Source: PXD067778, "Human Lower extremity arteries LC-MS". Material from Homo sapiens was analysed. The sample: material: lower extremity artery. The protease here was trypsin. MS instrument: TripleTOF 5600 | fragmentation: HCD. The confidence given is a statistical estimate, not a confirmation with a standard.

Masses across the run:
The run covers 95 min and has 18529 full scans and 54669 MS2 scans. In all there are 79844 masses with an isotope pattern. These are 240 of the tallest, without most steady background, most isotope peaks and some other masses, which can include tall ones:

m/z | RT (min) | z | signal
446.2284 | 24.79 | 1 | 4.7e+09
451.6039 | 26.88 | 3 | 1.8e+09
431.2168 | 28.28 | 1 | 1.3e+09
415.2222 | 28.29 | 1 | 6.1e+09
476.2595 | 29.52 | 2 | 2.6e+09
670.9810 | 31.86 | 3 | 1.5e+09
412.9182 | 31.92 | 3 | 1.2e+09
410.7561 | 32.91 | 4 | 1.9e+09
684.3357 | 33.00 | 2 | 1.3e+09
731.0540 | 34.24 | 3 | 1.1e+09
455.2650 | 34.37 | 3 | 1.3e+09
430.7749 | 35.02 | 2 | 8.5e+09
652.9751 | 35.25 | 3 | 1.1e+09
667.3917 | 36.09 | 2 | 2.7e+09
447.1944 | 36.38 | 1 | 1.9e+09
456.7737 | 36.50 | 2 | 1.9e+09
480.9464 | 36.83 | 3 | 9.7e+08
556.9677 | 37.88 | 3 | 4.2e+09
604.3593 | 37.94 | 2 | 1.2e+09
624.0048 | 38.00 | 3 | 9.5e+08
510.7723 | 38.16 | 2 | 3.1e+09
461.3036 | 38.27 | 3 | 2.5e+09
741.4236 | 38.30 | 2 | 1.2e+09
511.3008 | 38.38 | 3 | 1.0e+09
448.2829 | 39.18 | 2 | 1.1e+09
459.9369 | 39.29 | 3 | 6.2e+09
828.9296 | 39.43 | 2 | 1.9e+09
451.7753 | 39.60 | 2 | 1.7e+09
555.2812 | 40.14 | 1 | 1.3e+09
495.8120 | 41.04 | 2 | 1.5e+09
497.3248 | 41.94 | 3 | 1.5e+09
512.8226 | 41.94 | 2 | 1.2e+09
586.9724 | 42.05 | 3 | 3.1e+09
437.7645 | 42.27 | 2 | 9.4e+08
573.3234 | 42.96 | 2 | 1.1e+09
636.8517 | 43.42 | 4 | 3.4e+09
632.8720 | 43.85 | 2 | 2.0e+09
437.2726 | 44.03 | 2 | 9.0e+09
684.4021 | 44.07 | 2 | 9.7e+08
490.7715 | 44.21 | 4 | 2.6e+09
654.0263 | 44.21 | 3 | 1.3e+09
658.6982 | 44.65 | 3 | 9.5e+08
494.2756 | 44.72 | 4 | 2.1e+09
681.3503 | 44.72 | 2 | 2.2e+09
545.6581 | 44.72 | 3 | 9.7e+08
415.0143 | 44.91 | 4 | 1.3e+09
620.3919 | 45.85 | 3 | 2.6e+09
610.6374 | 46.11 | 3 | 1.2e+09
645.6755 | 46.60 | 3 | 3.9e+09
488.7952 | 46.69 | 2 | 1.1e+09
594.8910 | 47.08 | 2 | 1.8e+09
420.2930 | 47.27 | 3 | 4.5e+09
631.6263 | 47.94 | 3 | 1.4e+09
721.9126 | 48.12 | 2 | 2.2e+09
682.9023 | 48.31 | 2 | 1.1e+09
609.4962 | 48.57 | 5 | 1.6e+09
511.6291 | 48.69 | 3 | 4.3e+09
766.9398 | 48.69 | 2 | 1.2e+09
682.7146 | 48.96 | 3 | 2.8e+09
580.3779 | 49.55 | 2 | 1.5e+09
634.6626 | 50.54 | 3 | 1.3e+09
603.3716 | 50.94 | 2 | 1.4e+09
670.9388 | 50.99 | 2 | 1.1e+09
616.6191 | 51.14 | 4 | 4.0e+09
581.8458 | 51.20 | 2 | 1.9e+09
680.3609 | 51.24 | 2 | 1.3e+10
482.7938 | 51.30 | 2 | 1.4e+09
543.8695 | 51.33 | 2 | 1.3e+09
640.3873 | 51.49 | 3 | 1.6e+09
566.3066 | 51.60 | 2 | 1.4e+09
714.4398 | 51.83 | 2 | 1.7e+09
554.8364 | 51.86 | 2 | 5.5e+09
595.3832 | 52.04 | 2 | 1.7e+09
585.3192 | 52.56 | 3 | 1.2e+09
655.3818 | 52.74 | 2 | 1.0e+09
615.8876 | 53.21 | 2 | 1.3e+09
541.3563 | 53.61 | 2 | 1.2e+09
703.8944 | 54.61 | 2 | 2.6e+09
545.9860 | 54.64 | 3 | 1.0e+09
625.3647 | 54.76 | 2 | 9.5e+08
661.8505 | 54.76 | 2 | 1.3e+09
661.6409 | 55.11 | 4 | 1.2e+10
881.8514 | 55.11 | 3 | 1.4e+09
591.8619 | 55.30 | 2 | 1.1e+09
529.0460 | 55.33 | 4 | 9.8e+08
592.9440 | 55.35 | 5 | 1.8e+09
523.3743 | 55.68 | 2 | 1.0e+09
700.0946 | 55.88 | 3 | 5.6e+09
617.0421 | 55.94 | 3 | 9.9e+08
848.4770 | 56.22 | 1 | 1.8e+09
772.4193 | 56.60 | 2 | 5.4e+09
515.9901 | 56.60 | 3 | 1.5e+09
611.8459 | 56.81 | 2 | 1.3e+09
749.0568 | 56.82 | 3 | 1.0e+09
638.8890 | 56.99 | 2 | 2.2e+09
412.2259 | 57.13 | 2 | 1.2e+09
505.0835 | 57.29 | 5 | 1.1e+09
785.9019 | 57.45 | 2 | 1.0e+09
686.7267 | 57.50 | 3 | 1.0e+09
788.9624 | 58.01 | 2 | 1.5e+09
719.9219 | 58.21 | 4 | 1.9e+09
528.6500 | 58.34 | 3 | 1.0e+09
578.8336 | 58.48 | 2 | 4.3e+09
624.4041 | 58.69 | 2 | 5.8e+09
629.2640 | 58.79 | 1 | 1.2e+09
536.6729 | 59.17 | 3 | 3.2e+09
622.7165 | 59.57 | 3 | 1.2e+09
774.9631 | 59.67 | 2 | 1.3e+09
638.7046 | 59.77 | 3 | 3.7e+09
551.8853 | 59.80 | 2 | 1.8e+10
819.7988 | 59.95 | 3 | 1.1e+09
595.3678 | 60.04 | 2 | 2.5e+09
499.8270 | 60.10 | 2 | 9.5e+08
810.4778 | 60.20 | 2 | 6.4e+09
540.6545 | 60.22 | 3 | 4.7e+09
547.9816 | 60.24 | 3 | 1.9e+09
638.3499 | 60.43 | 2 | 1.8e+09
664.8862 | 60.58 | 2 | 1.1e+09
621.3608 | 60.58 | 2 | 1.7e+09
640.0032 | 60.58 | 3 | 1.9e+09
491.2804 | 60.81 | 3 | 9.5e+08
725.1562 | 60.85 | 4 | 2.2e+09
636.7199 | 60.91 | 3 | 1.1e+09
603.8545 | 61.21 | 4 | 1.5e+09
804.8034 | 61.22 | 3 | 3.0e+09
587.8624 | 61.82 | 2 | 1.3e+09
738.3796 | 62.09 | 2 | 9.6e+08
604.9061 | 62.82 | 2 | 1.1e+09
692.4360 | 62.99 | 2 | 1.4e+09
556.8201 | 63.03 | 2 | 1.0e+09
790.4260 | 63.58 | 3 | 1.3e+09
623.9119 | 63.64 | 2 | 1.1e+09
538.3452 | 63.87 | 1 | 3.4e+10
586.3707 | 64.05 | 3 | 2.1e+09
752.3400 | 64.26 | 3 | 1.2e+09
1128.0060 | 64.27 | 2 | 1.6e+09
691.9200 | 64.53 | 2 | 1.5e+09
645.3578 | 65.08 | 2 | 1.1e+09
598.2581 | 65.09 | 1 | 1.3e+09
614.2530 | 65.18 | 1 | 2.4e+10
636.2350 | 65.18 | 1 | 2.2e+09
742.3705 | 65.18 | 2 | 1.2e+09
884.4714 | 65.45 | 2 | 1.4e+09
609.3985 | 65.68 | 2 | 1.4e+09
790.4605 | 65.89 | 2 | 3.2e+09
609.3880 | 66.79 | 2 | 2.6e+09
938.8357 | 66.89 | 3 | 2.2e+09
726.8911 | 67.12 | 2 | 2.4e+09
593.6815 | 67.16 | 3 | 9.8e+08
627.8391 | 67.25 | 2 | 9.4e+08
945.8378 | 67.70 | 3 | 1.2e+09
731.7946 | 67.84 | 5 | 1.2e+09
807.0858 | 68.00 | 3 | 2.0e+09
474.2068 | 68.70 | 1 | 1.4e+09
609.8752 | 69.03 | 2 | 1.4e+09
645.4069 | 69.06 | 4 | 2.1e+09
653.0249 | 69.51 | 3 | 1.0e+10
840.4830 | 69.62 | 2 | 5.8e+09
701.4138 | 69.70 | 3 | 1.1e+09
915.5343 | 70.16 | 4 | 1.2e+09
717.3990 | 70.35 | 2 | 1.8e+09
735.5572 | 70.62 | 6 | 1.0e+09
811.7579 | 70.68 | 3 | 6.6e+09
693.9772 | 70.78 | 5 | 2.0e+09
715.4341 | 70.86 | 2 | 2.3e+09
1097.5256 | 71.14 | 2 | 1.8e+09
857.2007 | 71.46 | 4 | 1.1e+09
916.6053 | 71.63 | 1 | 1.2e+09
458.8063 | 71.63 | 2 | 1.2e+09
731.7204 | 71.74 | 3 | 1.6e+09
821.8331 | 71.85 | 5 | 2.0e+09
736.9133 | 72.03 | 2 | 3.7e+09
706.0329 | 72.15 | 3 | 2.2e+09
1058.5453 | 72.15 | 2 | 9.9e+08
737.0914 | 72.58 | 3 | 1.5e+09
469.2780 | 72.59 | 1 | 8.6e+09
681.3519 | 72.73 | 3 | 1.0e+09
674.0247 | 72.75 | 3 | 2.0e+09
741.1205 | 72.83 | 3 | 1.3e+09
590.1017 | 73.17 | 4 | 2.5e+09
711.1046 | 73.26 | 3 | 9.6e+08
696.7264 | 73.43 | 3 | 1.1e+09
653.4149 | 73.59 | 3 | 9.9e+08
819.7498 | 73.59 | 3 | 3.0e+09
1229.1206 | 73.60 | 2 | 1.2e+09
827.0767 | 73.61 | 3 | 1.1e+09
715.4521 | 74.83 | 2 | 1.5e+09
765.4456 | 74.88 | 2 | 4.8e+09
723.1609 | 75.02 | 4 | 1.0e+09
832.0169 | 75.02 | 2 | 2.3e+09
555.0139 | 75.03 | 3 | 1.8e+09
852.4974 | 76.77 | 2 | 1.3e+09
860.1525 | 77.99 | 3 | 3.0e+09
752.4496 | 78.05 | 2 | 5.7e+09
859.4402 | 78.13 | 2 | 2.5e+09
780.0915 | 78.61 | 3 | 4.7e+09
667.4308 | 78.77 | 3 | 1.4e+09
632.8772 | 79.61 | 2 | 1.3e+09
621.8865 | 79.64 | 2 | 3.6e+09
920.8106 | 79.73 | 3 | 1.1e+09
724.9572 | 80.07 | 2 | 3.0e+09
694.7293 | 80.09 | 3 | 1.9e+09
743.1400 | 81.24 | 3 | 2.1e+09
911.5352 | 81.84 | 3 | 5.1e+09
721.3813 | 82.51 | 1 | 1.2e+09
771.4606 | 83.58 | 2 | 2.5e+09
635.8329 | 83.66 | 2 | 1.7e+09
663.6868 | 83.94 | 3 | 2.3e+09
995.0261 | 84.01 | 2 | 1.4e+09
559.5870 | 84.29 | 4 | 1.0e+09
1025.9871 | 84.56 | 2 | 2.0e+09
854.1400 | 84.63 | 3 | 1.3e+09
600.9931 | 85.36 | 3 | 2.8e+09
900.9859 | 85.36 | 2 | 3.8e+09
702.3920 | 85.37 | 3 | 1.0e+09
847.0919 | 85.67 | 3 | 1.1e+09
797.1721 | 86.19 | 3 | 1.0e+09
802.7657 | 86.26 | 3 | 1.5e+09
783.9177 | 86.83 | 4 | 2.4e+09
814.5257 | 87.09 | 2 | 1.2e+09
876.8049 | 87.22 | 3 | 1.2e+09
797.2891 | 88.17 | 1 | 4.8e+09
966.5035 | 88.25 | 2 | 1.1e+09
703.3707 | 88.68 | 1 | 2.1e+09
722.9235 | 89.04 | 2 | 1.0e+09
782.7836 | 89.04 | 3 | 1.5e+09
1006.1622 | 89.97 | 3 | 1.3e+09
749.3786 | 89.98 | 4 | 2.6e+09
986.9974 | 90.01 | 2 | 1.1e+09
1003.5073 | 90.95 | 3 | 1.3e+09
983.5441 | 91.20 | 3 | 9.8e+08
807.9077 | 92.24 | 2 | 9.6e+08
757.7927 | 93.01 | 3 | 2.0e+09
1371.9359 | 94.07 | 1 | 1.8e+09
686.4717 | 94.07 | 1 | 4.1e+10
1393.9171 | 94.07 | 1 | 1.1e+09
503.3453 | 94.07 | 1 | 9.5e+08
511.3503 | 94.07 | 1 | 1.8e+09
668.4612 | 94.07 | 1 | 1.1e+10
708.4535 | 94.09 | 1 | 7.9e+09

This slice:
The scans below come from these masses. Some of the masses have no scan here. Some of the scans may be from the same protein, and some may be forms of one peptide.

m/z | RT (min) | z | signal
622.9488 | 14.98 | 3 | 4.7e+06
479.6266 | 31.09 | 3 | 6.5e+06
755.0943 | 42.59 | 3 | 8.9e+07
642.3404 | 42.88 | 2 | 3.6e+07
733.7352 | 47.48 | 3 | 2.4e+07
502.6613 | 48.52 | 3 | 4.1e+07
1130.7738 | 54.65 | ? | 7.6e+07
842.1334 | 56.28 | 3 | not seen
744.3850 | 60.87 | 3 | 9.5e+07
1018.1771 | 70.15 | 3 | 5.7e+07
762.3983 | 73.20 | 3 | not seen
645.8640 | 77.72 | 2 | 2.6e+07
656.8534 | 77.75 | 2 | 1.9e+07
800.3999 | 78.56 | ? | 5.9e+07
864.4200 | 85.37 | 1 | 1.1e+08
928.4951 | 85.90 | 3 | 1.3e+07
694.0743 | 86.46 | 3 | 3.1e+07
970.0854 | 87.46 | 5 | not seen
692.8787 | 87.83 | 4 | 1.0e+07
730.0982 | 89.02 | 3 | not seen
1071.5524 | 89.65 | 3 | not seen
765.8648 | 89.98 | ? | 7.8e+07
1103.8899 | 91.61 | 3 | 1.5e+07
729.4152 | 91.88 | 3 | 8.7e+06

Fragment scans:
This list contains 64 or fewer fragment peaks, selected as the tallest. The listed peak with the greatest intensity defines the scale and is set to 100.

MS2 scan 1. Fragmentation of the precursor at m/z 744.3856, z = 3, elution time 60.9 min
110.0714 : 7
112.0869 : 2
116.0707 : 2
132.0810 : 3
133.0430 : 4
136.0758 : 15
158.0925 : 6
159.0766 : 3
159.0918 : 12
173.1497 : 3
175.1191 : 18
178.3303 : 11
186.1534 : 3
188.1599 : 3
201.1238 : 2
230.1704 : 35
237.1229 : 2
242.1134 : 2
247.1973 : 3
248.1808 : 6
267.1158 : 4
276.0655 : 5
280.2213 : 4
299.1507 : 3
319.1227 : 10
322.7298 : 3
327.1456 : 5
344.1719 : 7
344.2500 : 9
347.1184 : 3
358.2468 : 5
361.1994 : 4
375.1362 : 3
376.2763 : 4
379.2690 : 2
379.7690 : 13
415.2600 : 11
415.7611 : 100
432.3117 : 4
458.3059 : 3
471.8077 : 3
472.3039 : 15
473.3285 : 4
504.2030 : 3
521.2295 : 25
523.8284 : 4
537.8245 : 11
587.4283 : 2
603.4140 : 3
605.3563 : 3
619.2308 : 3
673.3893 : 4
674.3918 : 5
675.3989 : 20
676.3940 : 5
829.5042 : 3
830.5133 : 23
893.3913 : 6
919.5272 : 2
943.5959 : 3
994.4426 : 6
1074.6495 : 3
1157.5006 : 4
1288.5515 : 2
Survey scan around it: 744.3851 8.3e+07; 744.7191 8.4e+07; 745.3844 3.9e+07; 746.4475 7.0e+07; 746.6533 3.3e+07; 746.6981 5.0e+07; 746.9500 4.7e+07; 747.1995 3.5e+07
Peaks accounted for:
m/z 112.0869: imm. R-NH3
m/z 133.0430: imm. C(cam)
m/z 136.0758: imm. Y
m/z 158.0925: y1-NH3
m/z 159.0766: internal-TG
m/z 159.0918: imm. W
m/z 175.1191: y1
m/z 201.1238: internal-TV
m/z 230.1704: intact tag
m/z 276.0655: internal-DC[Carbamidomethyl]
m/z 319.1227: internal-C[Carbamidomethyl]W-CO
m/z 322.7298: b2 2+
m/z 344.1719: y2-NH3
m/z 347.1184: internal-C[Carbamidomethyl]W
m/z 358.2468: b3 2+
m/z 361.1994: y2
m/z 375.1362: internal-VDC[Carbamidomethyl]
m/z 415.7611: b4 2+
m/z 472.3039: b5 2+
m/z 504.2030: y3-NH3
m/z 521.2295: y3
m/z 537.8245: b6 2+
m/z 587.4283: b1
m/z 619.2308: y4-NH3
m/z 830.5133: b4
m/z 893.3913: y7
m/z 943.5959: b5
m/z 994.4426: y8
m/z 1074.6495: b6
m/z 1157.5006: y9
m/z 1288.5515: y10
Suggested sequence: [TMT6plex]-K[TMT6plex]GADIMYTGTVDC[Carbamidomethyl]WR 99%

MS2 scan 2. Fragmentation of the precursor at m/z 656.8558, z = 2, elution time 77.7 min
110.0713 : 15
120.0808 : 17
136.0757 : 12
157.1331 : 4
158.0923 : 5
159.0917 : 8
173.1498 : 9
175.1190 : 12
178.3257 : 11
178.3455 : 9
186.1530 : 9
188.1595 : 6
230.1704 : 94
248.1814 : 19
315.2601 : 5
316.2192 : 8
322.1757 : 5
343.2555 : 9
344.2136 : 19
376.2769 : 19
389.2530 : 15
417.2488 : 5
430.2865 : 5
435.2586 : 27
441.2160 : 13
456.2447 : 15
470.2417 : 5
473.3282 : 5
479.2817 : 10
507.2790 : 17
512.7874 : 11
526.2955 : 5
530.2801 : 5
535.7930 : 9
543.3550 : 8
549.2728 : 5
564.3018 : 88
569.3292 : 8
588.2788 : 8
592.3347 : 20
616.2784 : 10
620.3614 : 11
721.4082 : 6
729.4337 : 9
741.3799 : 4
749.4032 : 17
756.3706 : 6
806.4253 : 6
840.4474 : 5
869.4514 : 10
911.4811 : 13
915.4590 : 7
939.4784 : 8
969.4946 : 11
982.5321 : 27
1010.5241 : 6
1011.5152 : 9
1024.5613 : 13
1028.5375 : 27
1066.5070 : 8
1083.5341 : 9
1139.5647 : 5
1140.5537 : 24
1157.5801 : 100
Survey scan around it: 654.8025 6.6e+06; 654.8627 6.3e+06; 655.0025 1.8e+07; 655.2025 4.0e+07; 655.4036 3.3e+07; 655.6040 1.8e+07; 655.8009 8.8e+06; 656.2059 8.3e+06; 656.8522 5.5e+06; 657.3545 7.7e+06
Peaks accounted for: -
Suggested sequence: unidentified

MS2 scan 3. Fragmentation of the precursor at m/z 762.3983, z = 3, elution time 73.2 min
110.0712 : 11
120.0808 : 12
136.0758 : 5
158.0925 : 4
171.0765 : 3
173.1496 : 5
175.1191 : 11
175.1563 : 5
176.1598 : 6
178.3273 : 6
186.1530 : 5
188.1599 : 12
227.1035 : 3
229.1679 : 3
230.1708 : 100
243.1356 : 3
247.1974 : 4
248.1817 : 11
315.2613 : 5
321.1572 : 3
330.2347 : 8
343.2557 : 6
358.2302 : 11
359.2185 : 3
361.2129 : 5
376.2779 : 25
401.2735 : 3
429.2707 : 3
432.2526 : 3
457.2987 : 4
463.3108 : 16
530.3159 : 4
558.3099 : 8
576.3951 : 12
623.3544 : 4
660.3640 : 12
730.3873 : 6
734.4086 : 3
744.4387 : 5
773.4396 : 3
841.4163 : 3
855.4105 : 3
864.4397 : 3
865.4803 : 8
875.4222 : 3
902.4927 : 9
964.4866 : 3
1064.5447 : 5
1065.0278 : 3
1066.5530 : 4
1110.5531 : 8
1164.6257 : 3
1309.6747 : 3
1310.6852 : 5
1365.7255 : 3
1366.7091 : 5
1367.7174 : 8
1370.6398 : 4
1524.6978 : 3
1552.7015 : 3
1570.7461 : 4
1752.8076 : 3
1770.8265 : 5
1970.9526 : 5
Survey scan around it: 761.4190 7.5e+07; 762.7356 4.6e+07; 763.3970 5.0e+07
Peaks accounted for:
m/z 230.1708: intact tag
m/z 330.2347: a1
m/z 358.2302: b1
m/z 376.2779: y1
m/z 401.2735: a2
m/z 429.2707: b2
m/z 463.3108: y2
m/z 530.3159: a3
m/z 558.3099: b3
m/z 576.3951: y3
m/z 734.4086: y12 2+
m/z 864.4397: y14 2+
m/z 875.4222: b6
m/z 964.4866: y16 2+
Suggested sequence: [TMT6plex]-QAEMEGAVQSIQGELSK[TMT6plex], carrying a sodium ion in place of a proton (+21.982 Da) at an undetermined site 90%

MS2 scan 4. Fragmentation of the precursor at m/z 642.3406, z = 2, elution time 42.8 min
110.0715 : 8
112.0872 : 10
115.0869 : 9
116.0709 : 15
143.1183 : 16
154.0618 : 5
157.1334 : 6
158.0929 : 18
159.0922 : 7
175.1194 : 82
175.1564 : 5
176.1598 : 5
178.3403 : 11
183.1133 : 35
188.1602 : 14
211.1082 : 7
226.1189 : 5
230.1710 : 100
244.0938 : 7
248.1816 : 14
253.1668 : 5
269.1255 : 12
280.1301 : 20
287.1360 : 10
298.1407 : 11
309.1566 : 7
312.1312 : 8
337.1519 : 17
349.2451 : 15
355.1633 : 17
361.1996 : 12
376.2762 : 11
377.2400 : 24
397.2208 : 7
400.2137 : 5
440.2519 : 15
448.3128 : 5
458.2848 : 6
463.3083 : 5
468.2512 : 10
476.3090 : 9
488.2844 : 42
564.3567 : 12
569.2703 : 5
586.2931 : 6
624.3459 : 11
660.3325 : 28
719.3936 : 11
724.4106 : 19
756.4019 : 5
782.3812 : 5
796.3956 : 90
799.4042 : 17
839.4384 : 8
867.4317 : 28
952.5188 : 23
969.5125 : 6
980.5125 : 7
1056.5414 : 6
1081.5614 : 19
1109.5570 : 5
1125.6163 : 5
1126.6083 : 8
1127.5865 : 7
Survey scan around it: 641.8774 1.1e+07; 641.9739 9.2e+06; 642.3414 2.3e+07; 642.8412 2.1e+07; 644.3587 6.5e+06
Peaks accounted for:
m/z 112.0872: imm. R-NH3
m/z 158.0929: y1-NH3
m/z 175.1194: y1
m/z 230.1710: intact tag
m/z 287.1360: y2-NH3
m/z 400.2137: y3-NH3
m/z 488.2844: y4
m/z 796.3956: b4
m/z 839.4384: a5
m/z 867.4317: b5
m/z 952.5188: a6
m/z 980.5125: b6
m/z 1081.5614: a7
m/z 1109.5570: b7
Suggested sequence: [TMT6plex]-SYC[Carbamidomethyl]RALER 90%

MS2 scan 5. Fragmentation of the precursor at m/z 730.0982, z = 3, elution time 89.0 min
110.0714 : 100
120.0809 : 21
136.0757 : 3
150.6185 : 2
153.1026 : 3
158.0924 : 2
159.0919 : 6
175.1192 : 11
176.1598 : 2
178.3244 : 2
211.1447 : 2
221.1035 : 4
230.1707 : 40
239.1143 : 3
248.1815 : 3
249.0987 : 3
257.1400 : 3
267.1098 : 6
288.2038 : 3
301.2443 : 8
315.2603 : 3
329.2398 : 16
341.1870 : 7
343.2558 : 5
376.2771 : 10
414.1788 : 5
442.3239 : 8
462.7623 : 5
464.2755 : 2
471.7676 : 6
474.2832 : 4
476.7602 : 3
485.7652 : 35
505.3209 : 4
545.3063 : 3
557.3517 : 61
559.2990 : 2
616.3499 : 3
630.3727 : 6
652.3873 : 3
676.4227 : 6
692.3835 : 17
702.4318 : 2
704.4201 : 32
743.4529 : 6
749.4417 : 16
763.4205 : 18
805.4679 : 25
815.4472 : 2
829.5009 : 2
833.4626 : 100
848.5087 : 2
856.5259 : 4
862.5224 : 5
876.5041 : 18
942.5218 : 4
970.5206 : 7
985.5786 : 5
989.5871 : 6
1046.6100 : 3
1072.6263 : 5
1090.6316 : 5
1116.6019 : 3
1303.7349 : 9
Peaks accounted for:
m/z 110.0714: imm. H
m/z 120.0809: imm. F
m/z 230.1707: intact tag
m/z 376.2771: y1
m/z 464.2755: b2
m/z 505.3209: y2
m/z 652.3873: y3
m/z 692.3835: b4
m/z 749.4417: y4
m/z 763.4205: b5
m/z 848.5087: a6
m/z 862.5224: y5
m/z 876.5041: b6
m/z 989.5871: b7
m/z 1072.6263: b8-H2O
m/z 1090.6316: b8
Suggested sequence: [TMT6plex]-FSLDALITHVLPFEK[TMT6plex] 99%
Further peaks fit a co-eluting peptide: [TMT6plex]-LASELLEWIR (2+, m/z 729.93): y1 175.1192, y2 288.2038, y3 474.2832, b5 743.4529, y6 829.5009, b7 985.5786, y9 1116.6019

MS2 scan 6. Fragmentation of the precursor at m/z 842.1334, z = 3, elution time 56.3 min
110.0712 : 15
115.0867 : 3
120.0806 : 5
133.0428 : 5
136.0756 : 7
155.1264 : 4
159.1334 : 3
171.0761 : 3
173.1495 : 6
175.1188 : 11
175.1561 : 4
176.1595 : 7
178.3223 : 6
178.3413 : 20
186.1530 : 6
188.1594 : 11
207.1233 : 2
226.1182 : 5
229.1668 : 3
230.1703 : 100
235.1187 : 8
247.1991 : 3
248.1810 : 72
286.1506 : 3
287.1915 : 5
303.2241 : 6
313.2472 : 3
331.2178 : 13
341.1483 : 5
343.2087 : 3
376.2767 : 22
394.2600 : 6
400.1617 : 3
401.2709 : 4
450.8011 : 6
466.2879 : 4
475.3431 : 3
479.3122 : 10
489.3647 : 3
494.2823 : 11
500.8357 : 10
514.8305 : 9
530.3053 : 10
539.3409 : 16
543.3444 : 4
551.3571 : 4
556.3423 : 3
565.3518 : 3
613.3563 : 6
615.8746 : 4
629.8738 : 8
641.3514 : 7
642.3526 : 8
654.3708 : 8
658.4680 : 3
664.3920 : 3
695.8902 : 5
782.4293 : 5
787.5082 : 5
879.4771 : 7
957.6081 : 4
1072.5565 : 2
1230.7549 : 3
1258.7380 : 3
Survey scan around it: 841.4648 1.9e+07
Peaks accounted for:
m/z 133.0428: imm. C(cam)
m/z 136.0756: imm. Y
m/z 230.1703: intact tag
m/z 341.1483: internal-PQD
m/z 376.2767: y1
m/z 394.2600: b3 2+
m/z 450.8011: b4 2+
m/z 479.3122: b5 2+
m/z 514.8305: b6 2+
m/z 539.3409: y2
m/z 556.3423: b7-H2O 2+
m/z 565.3518: b7 2+
m/z 629.8738: b8 2+
m/z 654.3708: y3
m/z 658.4680: b2
m/z 782.4293: y4
m/z 787.5082: b3
m/z 879.4771: y5
m/z 957.6081: b5
m/z 1230.7549: a8
m/z 1258.7380: b8
Suggested sequence: [TMT6plex]-AK[TMT6plex]ELGATEC[Carbamidomethyl]INPQDYK[TMT6plex] 99%

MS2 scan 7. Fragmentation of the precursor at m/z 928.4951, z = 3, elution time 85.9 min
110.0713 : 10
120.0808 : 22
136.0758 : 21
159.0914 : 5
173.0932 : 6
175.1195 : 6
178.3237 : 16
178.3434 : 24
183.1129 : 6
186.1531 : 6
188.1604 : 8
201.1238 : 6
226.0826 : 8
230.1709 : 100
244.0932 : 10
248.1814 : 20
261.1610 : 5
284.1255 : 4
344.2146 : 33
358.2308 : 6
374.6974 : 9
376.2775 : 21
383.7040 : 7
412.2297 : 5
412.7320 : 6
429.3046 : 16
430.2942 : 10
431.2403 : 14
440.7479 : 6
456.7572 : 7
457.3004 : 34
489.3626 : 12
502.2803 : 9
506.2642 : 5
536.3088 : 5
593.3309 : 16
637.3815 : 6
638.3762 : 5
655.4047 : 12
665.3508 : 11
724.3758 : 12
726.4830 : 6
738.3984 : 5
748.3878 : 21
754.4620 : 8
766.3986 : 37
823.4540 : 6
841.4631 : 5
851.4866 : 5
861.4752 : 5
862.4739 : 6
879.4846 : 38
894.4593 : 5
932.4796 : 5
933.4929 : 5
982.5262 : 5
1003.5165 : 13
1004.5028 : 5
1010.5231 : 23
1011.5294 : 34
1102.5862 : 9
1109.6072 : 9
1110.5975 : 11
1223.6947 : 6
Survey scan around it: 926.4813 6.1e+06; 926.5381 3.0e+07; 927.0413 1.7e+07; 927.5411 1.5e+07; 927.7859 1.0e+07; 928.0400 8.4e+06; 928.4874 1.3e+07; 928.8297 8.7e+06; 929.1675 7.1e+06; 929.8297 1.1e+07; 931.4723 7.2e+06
Peaks accounted for:
m/z 120.0808: imm. F
m/z 230.1709: intact tag
m/z 376.2775: y1
m/z 412.2297: y5 2+
m/z 430.2942: b2
m/z 536.3088: y2
m/z 593.3309: y3
m/z 724.3758: y4
m/z 823.4540: y5
m/z 841.4631: y15 2+
m/z 894.4593: y6
m/z 932.4796: b7
m/z 1003.5165: b8
m/z 1102.5862: b9
Suggested sequence: [TMT6plex]-VTPGSTC[Carbamidomethyl]AVFGLGGVGLSAVMGC[Carbamidomethyl]K[TMT6plex] 90%

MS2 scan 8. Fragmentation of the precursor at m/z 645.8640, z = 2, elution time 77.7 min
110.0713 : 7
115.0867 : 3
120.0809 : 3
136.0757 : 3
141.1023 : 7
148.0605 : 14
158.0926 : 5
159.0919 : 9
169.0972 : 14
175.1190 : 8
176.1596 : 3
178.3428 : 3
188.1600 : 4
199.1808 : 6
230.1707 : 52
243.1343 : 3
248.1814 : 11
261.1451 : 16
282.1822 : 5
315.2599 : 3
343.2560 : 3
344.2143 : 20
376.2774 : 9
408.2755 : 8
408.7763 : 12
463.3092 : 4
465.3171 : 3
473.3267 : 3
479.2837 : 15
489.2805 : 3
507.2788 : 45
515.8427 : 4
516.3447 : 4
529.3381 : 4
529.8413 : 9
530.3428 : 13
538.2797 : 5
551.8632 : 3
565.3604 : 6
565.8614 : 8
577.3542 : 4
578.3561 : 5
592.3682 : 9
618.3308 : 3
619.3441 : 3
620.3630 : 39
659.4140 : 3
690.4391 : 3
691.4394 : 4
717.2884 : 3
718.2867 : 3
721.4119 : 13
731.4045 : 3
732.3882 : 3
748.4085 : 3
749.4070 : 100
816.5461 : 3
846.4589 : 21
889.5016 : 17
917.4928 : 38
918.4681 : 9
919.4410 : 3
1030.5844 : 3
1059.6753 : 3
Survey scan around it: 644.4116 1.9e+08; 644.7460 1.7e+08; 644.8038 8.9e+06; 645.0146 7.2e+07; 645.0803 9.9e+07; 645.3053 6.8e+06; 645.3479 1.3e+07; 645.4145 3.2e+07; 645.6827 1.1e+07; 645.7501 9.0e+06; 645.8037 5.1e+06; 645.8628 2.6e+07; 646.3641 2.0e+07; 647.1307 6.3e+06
Peaks accounted for:
m/z 136.0757: imm. Y
m/z 141.1023: internal-PA-CO
m/z 148.0605: y1
m/z 169.0972: internal-PA
m/z 230.1707: intact tag
m/z 243.1343: y2-H2O
m/z 261.1451: y2
m/z 282.1822: internal-PAI
m/z 344.2143: b1
m/z 479.2837: a2
m/z 507.2788: b2
m/z 592.3682: a3
m/z 620.3630: b3
m/z 721.4119: a4
m/z 749.4070: b4
m/z 846.4589: b5
m/z 889.5016: a6
m/z 917.4928: b6
m/z 1030.5844: b7
Suggested sequence: [TMT6plex]-NYLEPAILE 99%

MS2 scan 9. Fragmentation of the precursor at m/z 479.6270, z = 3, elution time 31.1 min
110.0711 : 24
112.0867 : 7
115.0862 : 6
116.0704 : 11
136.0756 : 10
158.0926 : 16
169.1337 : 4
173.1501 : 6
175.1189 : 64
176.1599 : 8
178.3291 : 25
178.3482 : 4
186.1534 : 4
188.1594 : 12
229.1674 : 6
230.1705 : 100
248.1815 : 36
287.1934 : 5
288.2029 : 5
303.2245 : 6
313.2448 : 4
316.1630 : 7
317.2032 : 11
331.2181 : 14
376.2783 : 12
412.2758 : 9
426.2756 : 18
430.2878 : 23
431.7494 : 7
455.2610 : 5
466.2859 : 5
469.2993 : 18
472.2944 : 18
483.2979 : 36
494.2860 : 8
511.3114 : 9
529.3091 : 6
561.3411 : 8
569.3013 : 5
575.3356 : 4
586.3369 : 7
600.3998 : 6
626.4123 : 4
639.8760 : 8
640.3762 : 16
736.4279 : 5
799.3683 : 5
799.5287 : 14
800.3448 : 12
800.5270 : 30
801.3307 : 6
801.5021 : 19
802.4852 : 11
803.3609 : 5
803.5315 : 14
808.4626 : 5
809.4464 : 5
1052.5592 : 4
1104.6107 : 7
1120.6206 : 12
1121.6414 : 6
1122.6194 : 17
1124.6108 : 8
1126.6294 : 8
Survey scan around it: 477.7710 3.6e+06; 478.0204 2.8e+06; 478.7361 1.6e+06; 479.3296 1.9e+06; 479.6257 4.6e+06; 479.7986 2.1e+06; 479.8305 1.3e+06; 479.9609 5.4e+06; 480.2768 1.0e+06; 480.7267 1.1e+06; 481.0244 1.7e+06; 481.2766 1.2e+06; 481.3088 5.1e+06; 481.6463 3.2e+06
Peaks accounted for:
m/z 112.0867: imm. R-NH3
m/z 136.0756: imm. Y
m/z 158.0926: y1-NH3
m/z 175.1189: y1
m/z 230.1705: intact tag
m/z 288.2029: y2
m/z 303.2245: a1
m/z 331.2181: b1
m/z 426.2756: b3 2+
m/z 455.2610: y4-NH3
m/z 466.2859: a2
m/z 472.2944: y4
m/z 483.2979: b4 2+
m/z 494.2860: b2
m/z 569.3013: y5-NH3
m/z 575.3356: b6 2+
m/z 586.3369: y5
Suggested sequence: [TMT6plex]-TYK[TMT6plex]NPSLR 99%

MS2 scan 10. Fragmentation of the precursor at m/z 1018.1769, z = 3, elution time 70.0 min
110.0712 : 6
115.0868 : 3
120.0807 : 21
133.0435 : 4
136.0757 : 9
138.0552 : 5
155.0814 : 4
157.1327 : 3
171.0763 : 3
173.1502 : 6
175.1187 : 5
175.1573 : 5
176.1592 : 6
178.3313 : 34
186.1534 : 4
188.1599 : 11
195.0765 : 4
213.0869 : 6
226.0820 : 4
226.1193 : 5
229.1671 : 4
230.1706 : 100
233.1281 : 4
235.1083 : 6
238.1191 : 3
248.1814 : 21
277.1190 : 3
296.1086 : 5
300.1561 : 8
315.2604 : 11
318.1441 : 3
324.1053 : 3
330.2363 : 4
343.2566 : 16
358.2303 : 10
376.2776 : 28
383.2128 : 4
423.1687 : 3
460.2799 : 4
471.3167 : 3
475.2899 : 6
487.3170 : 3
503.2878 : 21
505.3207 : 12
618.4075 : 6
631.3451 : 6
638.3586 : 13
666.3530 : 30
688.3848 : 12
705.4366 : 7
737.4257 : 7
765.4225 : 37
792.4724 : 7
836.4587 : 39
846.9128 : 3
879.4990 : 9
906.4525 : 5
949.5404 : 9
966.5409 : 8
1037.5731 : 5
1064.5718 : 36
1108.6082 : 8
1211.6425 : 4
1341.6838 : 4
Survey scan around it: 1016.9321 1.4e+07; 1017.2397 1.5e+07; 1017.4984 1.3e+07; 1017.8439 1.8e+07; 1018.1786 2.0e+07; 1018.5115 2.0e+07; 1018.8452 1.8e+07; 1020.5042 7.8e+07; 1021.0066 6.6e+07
Peaks accounted for:
m/z 120.0807: imm. F
m/z 133.0435: imm. C(cam)
m/z 136.0757: imm. Y
m/z 230.1706: intact tag
m/z 277.1190: internal-FE
m/z 296.1086: internal-C[Carbamidomethyl]Y-CO
m/z 300.1561: internal-ALD
m/z 315.2604: a1
m/z 324.1053: internal-C[Carbamidomethyl]Y
m/z 343.2566: b1
m/z 376.2776: y1
m/z 475.2899: a2
m/z 503.2878: b2
m/z 505.3207: y2
m/z 618.4075: y3
m/z 638.3586: a3
m/z 666.3530: b3
m/z 705.4366: y4
m/z 737.4257: a4
m/z 765.4225: b4
m/z 792.4724: y5
m/z 836.4587: b5
m/z 879.4990: y6
m/z 949.5404: b6
m/z 966.5409: y7
m/z 1037.5731: y8
m/z 1064.5718: b7
m/z 1211.6425: b8
Suggested sequence: [TMT6plex]-LC[Carbamidomethyl]YVALDFEQEM[Oxidation]ATVASSSSLEK[TMT6plex] 90%

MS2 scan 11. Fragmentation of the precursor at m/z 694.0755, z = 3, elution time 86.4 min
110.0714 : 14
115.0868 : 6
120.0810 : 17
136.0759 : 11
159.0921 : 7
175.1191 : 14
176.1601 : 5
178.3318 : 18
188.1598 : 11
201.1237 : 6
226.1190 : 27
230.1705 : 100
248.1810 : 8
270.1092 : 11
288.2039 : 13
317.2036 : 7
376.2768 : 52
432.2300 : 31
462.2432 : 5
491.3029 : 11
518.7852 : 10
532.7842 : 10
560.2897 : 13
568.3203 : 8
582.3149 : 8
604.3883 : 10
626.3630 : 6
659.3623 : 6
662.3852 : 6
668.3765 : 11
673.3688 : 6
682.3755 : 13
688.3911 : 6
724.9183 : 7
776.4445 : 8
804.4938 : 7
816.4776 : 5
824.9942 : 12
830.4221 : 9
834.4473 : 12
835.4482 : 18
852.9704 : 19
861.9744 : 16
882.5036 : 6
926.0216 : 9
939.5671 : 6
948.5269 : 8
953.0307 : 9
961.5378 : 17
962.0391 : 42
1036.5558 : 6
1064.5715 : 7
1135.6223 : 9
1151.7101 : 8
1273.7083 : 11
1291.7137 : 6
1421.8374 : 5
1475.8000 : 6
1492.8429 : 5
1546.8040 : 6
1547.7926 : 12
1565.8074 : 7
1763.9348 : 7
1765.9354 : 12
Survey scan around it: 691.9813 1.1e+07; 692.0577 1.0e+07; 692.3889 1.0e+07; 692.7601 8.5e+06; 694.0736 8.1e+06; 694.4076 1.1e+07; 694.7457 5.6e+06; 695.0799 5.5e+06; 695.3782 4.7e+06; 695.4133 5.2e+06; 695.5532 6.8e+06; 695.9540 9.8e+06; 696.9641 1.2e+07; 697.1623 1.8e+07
Peaks accounted for: -
Suggested sequence: no reliable match

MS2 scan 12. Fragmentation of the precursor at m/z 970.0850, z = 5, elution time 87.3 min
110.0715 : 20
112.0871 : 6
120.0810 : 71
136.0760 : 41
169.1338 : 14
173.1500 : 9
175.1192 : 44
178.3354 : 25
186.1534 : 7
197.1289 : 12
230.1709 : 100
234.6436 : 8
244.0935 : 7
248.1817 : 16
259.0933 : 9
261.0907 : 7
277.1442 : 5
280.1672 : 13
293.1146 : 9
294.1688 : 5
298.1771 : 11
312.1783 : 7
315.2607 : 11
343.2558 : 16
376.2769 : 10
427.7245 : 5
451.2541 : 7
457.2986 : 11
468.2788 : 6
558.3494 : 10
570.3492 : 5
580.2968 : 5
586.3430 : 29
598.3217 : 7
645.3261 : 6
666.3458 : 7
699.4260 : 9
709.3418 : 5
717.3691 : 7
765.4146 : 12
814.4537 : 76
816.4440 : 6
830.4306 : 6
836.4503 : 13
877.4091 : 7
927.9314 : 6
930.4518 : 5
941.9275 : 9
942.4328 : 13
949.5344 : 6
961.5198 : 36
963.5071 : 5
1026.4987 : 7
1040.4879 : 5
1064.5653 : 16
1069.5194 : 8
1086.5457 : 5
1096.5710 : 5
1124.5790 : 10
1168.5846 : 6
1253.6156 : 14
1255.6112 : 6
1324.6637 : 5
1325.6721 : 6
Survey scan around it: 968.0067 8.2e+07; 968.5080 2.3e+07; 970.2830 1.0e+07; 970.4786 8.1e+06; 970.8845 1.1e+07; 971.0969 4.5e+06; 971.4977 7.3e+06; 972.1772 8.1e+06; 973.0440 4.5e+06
Peaks accounted for:
m/z 112.0871: imm. R-NH3
m/z 120.0810: imm. F
m/z 136.0760: imm. Y
m/z 175.1192: y1
m/z 230.1709: intact tag
m/z 315.2607: a1
m/z 343.2558: b1
m/z 451.2541: y8 2+
m/z 666.3458: b3
m/z 717.3691: y13 2+
m/z 765.4146: b4
m/z 836.4503: b5
m/z 949.5344: b6
m/z 1064.5653: b7
Suggested sequence: [TMT6plex]-LC[Carbamidomethyl]YVALDFEQEM[Oxidation]ATVASSSSLEK[TMT6plex]SYELPDGQVITIGNER plus a sodium ion in place of a proton (+21.982 Da), site not determined 35%; else [TMT6plex]-LC[Carbamidomethyl]YVALDFEQEMATVASSSSLEK[TMT6plex]SYELP[Oxidation]DGQVITIGNER and a sodium ion in place of a proton (+21.982 Da), position not fixed by the fragments 5%

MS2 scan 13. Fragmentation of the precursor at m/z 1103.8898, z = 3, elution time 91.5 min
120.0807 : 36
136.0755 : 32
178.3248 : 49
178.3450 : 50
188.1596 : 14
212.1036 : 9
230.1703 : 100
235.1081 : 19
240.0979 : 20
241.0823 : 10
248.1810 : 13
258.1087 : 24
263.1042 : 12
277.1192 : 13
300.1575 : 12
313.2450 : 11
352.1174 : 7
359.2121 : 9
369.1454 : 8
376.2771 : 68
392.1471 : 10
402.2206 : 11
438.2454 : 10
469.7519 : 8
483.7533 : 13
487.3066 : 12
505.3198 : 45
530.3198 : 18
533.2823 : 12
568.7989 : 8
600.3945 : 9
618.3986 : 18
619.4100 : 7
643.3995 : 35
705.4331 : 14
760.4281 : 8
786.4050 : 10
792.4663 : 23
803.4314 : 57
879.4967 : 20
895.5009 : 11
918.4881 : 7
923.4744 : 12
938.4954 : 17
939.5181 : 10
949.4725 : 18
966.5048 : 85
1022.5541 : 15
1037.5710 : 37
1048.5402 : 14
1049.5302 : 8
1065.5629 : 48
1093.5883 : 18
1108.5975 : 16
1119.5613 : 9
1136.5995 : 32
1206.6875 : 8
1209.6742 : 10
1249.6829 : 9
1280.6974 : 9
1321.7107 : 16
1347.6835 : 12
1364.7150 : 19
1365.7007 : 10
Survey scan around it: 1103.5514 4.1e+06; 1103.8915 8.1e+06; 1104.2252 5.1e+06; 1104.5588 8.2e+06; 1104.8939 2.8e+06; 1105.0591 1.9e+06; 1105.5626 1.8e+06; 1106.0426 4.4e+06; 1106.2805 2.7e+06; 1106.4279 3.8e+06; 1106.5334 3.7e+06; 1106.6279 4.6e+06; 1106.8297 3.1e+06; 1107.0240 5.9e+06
Against scan 10, this peptide measures about 257.14 Da heavier. The peaks in common include that scan's y1, y2, y3, y4, y5, y6 and y8. Moved by the same mass: that scan's b1 to 600.3945 (b3 here), b2 to 760.4281 (b4 here), b3 to 923.4744 (b5 here), b4 to 1022.5541 (b6 here), b5 to 1093.5883 (b7 here).
Peaks accounted for:
m/z 120.0807: imm. F
m/z 136.0755: imm. Y
m/z 230.1703: intact tag
m/z 300.1575: internal-ALD
m/z 376.2771: y1
m/z 392.1471: internal-DFE
m/z 487.3066: b2
m/z 505.3198: y2
m/z 600.3945: b3
m/z 618.3986: y3
m/z 705.4331: y4
m/z 760.4281: b4
m/z 792.4663: y5
m/z 879.4967: y6
m/z 923.4744: b5
m/z 1022.5541: b6
m/z 1037.5710: y8
m/z 1093.5883: b7
m/z 1206.6875: b8
m/z 1321.7107: b9
Suggested sequence: EK[TMT6plex]LC[Carbamidomethyl]YVALDFEQEM[Oxidation]ATVASSSSLEK[TMT6plex] 99%

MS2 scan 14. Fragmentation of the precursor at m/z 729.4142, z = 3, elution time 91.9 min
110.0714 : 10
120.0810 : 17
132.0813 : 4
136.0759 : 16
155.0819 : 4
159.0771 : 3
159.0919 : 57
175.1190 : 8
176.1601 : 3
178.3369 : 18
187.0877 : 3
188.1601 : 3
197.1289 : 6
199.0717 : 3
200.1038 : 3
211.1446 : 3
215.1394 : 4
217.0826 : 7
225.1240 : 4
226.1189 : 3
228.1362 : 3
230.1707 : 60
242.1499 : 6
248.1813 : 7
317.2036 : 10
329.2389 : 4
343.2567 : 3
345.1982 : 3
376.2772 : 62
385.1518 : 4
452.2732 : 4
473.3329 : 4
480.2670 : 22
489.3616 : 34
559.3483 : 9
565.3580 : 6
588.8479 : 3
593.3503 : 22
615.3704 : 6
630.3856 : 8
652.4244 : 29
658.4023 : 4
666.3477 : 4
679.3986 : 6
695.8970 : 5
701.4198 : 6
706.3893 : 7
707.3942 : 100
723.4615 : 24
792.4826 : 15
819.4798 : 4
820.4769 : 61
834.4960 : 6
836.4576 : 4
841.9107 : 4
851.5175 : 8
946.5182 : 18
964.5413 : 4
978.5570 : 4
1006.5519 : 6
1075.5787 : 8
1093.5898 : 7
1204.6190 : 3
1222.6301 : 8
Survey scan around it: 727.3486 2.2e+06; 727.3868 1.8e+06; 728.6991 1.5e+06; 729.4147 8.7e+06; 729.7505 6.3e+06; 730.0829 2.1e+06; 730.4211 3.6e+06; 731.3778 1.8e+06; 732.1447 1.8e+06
Peaks accounted for:
m/z 136.0759: imm. Y
m/z 159.0919: imm. W
m/z 199.0717: internal-SE-H2O
m/z 200.1038: internal-QA
m/z 217.0826: internal-SE
m/z 228.1362: internal-LN
m/z 230.1707: intact tag
m/z 242.1499: internal-LQ
m/z 317.2036: b1
m/z 376.2772: y1
m/z 452.2732: a2
m/z 480.2670: b2
m/z 489.3616: y2
m/z 565.3580: a3
m/z 593.3503: b3
m/z 652.4244: y3
m/z 679.3986: a4
m/z 707.3942: b4
m/z 723.4615: y4
m/z 792.4826: a5
m/z 820.4769: b5
m/z 834.4960: y5-NH3
m/z 851.5175: y5
m/z 978.5570: a6
m/z 1006.5519: b6
m/z 1075.5787: b7-H2O
m/z 1093.5898: b7
m/z 1204.6190: b8-H2O
m/z 1222.6301: b8
Suggested sequence: [TMT6plex]-SYLNIWSELQAYIK[TMT6plex] 99%

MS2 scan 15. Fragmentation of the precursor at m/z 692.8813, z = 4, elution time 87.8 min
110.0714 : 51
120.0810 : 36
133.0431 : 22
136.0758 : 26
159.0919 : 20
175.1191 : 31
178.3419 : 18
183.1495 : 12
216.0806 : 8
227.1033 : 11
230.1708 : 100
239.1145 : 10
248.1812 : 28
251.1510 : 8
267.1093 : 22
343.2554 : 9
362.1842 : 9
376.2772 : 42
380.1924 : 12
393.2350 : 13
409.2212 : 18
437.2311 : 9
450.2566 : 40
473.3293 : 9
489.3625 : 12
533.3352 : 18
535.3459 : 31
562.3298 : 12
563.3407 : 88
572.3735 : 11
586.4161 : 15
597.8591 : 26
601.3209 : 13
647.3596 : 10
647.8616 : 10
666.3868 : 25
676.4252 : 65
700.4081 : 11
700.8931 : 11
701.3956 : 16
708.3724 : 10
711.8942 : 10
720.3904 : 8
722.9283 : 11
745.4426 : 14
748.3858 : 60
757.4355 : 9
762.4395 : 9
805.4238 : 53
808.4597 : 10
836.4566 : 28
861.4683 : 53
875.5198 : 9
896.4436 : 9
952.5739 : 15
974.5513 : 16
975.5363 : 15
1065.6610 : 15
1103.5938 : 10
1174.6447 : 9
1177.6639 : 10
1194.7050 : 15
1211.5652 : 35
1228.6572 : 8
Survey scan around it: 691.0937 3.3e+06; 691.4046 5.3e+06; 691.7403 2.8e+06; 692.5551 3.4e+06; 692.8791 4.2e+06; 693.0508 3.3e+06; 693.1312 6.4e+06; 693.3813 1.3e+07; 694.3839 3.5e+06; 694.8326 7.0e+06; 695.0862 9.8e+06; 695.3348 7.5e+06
Peaks accounted for:
m/z 110.0714: imm. H
m/z 133.0431: imm. C(cam)
m/z 136.0758: imm. Y
m/z 175.1191: y1
m/z 230.1708: intact tag
m/z 239.1145: internal-HE-CO
m/z 251.1510: internal-IH
m/z 267.1093: internal-HE
m/z 362.1842: internal-IHE-H2O
m/z 380.1924: internal-IHE
m/z 393.2350: b1
m/z 450.2566: b2
m/z 533.3352: y7 2+
m/z 535.3459: a3
m/z 563.3407: b3
m/z 572.3735: y3-NH3
m/z 597.8591: y8 2+
m/z 666.3868: y9 2+
m/z 676.4252: b4
m/z 722.9283: y10 2+
m/z 808.4597: a5
m/z 836.4566: b5
m/z 952.5739: y6
m/z 1065.6610: y7
m/z 1103.5938: y16 2+
m/z 1194.7050: y8
m/z 1211.5652: b8
Suggested sequence: [TMT6plex]-YGIIC[Carbamidomethyl]MEDLIHEIYTVGK[TMT6plex]R 99%
Further peaks fit a co-eluting peptide: [TMT6plex]-QGFGELLQAVPLADSFR (3+, m/z 693.05): y3 409.2212, y6 708.3724, b5 748.3858, y7 805.4238, b6 861.4683, b7 974.5513

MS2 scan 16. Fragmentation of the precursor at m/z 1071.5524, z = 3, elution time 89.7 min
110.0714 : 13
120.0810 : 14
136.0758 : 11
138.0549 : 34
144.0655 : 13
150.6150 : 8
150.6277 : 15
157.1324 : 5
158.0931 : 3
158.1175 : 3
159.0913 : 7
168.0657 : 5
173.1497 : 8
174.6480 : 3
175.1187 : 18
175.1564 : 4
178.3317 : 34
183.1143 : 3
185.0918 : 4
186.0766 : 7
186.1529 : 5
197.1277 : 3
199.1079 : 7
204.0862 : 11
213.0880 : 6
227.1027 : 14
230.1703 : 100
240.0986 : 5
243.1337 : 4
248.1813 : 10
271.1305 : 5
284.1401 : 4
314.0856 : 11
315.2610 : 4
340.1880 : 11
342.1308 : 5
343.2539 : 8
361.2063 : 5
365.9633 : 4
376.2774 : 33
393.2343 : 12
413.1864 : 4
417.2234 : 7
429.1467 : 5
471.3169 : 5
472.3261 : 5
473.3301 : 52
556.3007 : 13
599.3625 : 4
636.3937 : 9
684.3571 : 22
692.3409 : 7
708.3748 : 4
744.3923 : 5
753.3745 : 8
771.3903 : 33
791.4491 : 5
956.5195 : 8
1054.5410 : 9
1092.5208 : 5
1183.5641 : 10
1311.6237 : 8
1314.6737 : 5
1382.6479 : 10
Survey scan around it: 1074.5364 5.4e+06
Peaks accounted for:
m/z 136.0758: imm. Y
m/z 159.0913: imm. W
m/z 230.1703: intact tag
m/z 340.1880: internal-PEL
m/z 342.1308: internal-DPE
m/z 376.2774: y1
m/z 393.2343: b1
m/z 413.1864: internal-PWE
m/z 473.3301: y2
m/z 556.3007: b2
m/z 636.3937: y3
m/z 684.3571: b3
m/z 753.3745: b4-H2O
m/z 771.3903: b4
m/z 1183.5641: b7
m/z 1311.6237: b8
Suggested sequence: [TMT6plex]-YYQSPWEQAISNDPELLEALYPK[TMT6plex] 90%

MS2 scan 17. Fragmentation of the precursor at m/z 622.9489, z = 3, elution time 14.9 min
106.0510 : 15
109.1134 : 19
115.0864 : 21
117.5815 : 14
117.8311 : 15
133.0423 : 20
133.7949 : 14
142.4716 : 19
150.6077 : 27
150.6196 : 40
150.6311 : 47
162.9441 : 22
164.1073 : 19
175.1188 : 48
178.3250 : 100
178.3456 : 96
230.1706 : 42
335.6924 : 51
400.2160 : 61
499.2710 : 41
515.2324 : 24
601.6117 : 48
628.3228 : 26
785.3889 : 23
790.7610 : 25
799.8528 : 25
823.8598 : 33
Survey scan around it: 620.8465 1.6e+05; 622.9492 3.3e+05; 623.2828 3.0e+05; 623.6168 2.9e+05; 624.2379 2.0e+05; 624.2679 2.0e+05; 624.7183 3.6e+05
Peaks accounted for: -
Suggested sequence: none found

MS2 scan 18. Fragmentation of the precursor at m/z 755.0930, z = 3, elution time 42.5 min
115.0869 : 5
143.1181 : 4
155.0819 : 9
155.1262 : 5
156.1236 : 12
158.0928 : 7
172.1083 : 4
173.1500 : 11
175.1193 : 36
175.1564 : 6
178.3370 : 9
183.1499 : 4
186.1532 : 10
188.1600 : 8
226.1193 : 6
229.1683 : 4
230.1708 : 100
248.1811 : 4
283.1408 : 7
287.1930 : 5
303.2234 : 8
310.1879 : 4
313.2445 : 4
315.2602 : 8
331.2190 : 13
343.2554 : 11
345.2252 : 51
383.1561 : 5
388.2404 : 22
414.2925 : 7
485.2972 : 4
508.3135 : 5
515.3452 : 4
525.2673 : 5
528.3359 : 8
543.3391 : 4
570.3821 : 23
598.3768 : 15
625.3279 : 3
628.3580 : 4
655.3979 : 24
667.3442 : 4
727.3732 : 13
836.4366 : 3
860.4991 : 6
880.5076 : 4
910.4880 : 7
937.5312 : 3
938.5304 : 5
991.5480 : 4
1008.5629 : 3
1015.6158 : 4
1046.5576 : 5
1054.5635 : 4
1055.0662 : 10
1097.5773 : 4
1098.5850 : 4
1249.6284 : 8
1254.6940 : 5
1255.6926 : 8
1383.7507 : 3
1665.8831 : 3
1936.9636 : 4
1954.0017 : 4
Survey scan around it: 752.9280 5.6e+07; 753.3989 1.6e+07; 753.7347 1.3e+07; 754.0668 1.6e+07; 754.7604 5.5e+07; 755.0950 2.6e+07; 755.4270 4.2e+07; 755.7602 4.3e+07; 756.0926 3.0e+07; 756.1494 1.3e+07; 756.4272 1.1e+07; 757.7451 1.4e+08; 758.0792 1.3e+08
Peaks accounted for:
m/z 158.0928: y1-NH3
m/z 175.1193: y1
m/z 230.1708: intact tag
m/z 287.1930: b1
m/z 388.2404: b2
m/z 485.2972: y7 2+
m/z 880.5076: b8
m/z 938.5304: y16 2+
m/z 991.5480: b9-H2O
m/z 1254.6940: y9
m/z 1255.6926: y9 isotope
m/z 1383.7507: y10
Suggested sequence: [TMT6plex]-GTAAGPPVEERFRQLHLR 70%

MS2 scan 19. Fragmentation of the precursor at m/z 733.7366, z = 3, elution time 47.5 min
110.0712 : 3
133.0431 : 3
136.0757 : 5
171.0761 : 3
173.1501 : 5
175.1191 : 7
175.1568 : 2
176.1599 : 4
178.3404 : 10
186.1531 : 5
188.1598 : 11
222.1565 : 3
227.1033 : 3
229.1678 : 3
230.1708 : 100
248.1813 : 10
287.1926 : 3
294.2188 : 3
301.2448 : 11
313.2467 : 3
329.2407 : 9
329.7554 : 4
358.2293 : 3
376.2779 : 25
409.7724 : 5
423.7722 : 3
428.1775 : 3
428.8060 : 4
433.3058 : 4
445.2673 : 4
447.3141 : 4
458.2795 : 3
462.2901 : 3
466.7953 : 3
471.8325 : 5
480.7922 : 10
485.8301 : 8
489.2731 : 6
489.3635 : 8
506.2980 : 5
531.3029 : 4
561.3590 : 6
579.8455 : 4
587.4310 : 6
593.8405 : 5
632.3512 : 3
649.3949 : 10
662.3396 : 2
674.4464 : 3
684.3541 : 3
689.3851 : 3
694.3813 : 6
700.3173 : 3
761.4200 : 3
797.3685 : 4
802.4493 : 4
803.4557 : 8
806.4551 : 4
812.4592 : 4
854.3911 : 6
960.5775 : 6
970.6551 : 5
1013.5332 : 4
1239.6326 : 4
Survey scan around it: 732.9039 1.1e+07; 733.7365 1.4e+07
Peaks accounted for:
m/z 133.0431: imm. C(cam)
m/z 136.0757: imm. Y
m/z 230.1708: intact tag
m/z 301.2448: a1
m/z 329.2407: b1
m/z 376.2779: y1
m/z 423.7722: b3 2+
m/z 428.1775: internal-NPES
m/z 480.7922: b4 2+
m/z 489.2731: b2
m/z 489.3635: y2
m/z 593.8405: b6 2+
m/z 649.3949: y3
m/z 694.3813: b8 2+
m/z 812.4592: y4
m/z 960.5775: b4
m/z 1013.5332: y6
m/z 1239.6326: y8
Suggested sequence: [TMT6plex]-VC[Carbamidomethyl]K[TMT6plex]NPESNYC[Carbamidomethyl]LK[TMT6plex] 99%

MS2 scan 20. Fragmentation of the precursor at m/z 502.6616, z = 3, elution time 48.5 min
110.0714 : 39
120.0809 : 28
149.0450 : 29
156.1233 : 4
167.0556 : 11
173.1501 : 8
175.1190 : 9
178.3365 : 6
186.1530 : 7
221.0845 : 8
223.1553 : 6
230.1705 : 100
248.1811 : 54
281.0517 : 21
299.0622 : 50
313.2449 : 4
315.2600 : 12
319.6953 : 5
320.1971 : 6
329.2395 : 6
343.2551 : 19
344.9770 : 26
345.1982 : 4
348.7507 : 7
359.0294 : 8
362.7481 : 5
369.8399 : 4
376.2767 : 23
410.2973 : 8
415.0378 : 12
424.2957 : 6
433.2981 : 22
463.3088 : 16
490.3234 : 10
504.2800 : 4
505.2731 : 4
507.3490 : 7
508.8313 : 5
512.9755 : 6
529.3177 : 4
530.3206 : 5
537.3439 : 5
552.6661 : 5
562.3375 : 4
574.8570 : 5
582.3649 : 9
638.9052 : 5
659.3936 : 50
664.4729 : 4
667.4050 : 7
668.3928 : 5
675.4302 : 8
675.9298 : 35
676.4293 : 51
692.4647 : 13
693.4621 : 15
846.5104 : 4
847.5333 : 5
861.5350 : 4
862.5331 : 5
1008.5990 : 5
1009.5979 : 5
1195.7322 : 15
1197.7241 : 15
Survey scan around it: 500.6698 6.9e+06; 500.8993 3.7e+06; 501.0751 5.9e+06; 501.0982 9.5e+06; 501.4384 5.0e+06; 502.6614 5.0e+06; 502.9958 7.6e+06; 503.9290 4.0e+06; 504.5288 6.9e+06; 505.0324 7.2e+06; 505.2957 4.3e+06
Peaks accounted for:
m/z 120.0809: imm. F
m/z 230.1705: intact tag
m/z 315.2600: a1
m/z 343.2551: b1
m/z 376.2767: y1
m/z 424.2957: b3 2+
m/z 433.2981: y2
m/z 490.3234: b2
m/z 508.8313: y5 2+
m/z 537.3439: b5 2+
m/z 562.3375: y3
m/z 582.3649: y6 2+
m/z 659.3936: y4
Suggested sequence: [TMT6plex]-LFK[TMT6plex]PEGK[TMT6plex] 99%

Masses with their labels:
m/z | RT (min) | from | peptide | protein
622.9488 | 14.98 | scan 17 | not assigned | -
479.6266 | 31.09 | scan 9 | [TMT6plex]-TYK[TMT6plex]NPSLR | CAP2
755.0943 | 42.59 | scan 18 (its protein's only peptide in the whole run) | [TMT6plex]-GTAAGPPVEERFRQLHLR (uncertain) | DGKZ, if the peptide is right (rests on one peptide)
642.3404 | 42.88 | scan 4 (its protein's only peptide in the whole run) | [TMT6plex]-SYC[Carbamidomethyl]RALER | PGF (rests on one peptide)
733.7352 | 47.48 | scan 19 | [TMT6plex]-VC[Carbamidomethyl]K[TMT6plex]NPESNYC[Carbamidomethyl]LK[TMT6plex] | ADH1B
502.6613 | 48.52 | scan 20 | [TMT6plex]-LFK[TMT6plex]PEGK[TMT6plex] | MYOZ2
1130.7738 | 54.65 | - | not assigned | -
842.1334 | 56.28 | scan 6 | [TMT6plex]-AK[TMT6plex]ELGATEC[Carbamidomethyl]INPQDYK[TMT6plex] | ADH1B (or a close relative)
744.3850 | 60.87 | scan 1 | [TMT6plex]-K[TMT6plex]GADIMYTGTVDC[Carbamidomethyl]WR | SLC25A4 (or a close relative)
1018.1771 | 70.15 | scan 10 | [TMT6plex]-LC[Carbamidomethyl]YVALDFEQEM[Oxidation]ATVASSSSLEK[TMT6plex] | POTEF
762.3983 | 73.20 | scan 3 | [TMT6plex]-QAEMEGAVQSIQGELSK[TMT6plex] with a sodium ion in place of a proton (+21.982 Da); the site is not settled | CAVIN1
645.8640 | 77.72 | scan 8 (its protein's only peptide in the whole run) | [TMT6plex]-NYLEPAILE | ATP2A2 (rests on one peptide)
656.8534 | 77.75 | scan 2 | not assigned | -
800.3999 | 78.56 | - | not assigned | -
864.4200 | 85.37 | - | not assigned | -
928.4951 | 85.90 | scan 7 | [TMT6plex]-VTPGSTC[Carbamidomethyl]AVFGLGGVGLSAVMGC[Carbamidomethyl]K[TMT6plex] | ADH1B (or a close relative)
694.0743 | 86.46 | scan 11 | not assigned | -
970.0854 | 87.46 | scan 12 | [TMT6plex]-LC[Carbamidomethyl]YVALDFEQEM[Oxidation]ATVASSSSLEK[TMT6plex]SYELPDGQVITIGNER with a sodium ion in place of a proton (+21.982 Da) (unlocalised) (only a guess) | POTEF, if the peptide is right
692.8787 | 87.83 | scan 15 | [TMT6plex]-YGIIC[Carbamidomethyl]MEDLIHEIYTVGK[TMT6plex]R | RPL7
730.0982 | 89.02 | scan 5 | [TMT6plex]-FSLDALITHVLPFEK[TMT6plex] | ADH1B (or a close relative)
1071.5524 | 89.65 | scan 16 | [TMT6plex]-YYQSPWEQAISNDPELLEALYPK[TMT6plex] | MYOZ2
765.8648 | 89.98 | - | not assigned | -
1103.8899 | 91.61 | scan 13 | EK[TMT6plex]LC[Carbamidomethyl]YVALDFEQEM[Oxidation]ATVASSSSLEK[TMT6plex] | POTEF
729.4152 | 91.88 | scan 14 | [TMT6plex]-SYLNIWSELQAYIK[TMT6plex] | CAP2

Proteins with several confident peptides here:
- Scans 5, 6, 7 and 19: 4 peptides of All-trans-retinol dehydrogenase [NAD(+)] ADH1B (ADH1B, P00325). These scans cover residues 103-114, 190-213, 233-248 and 341-355 of its 375 residues. 3 of the peptides could also come from a close relative.
- Scans 9 and 14: 2 peptides of Adenylyl cyclase-associated protein 2 (CAP2, P40123). These scans cover residues 187-200 and 286-293 of its 477 residues.
- Scans 10 and 13: 2 peptides of POTE ankyrin domain family member F (POTEF, A5A3E0). These scans cover residues 914-938 of its 1075 residues. Scan 12 may belong here too.
- Scans 16 and 20: 2 peptides of Myozenin-2 (MYOZ2, Q9NPC6). These scans cover residues 147-176 of its 264 residues.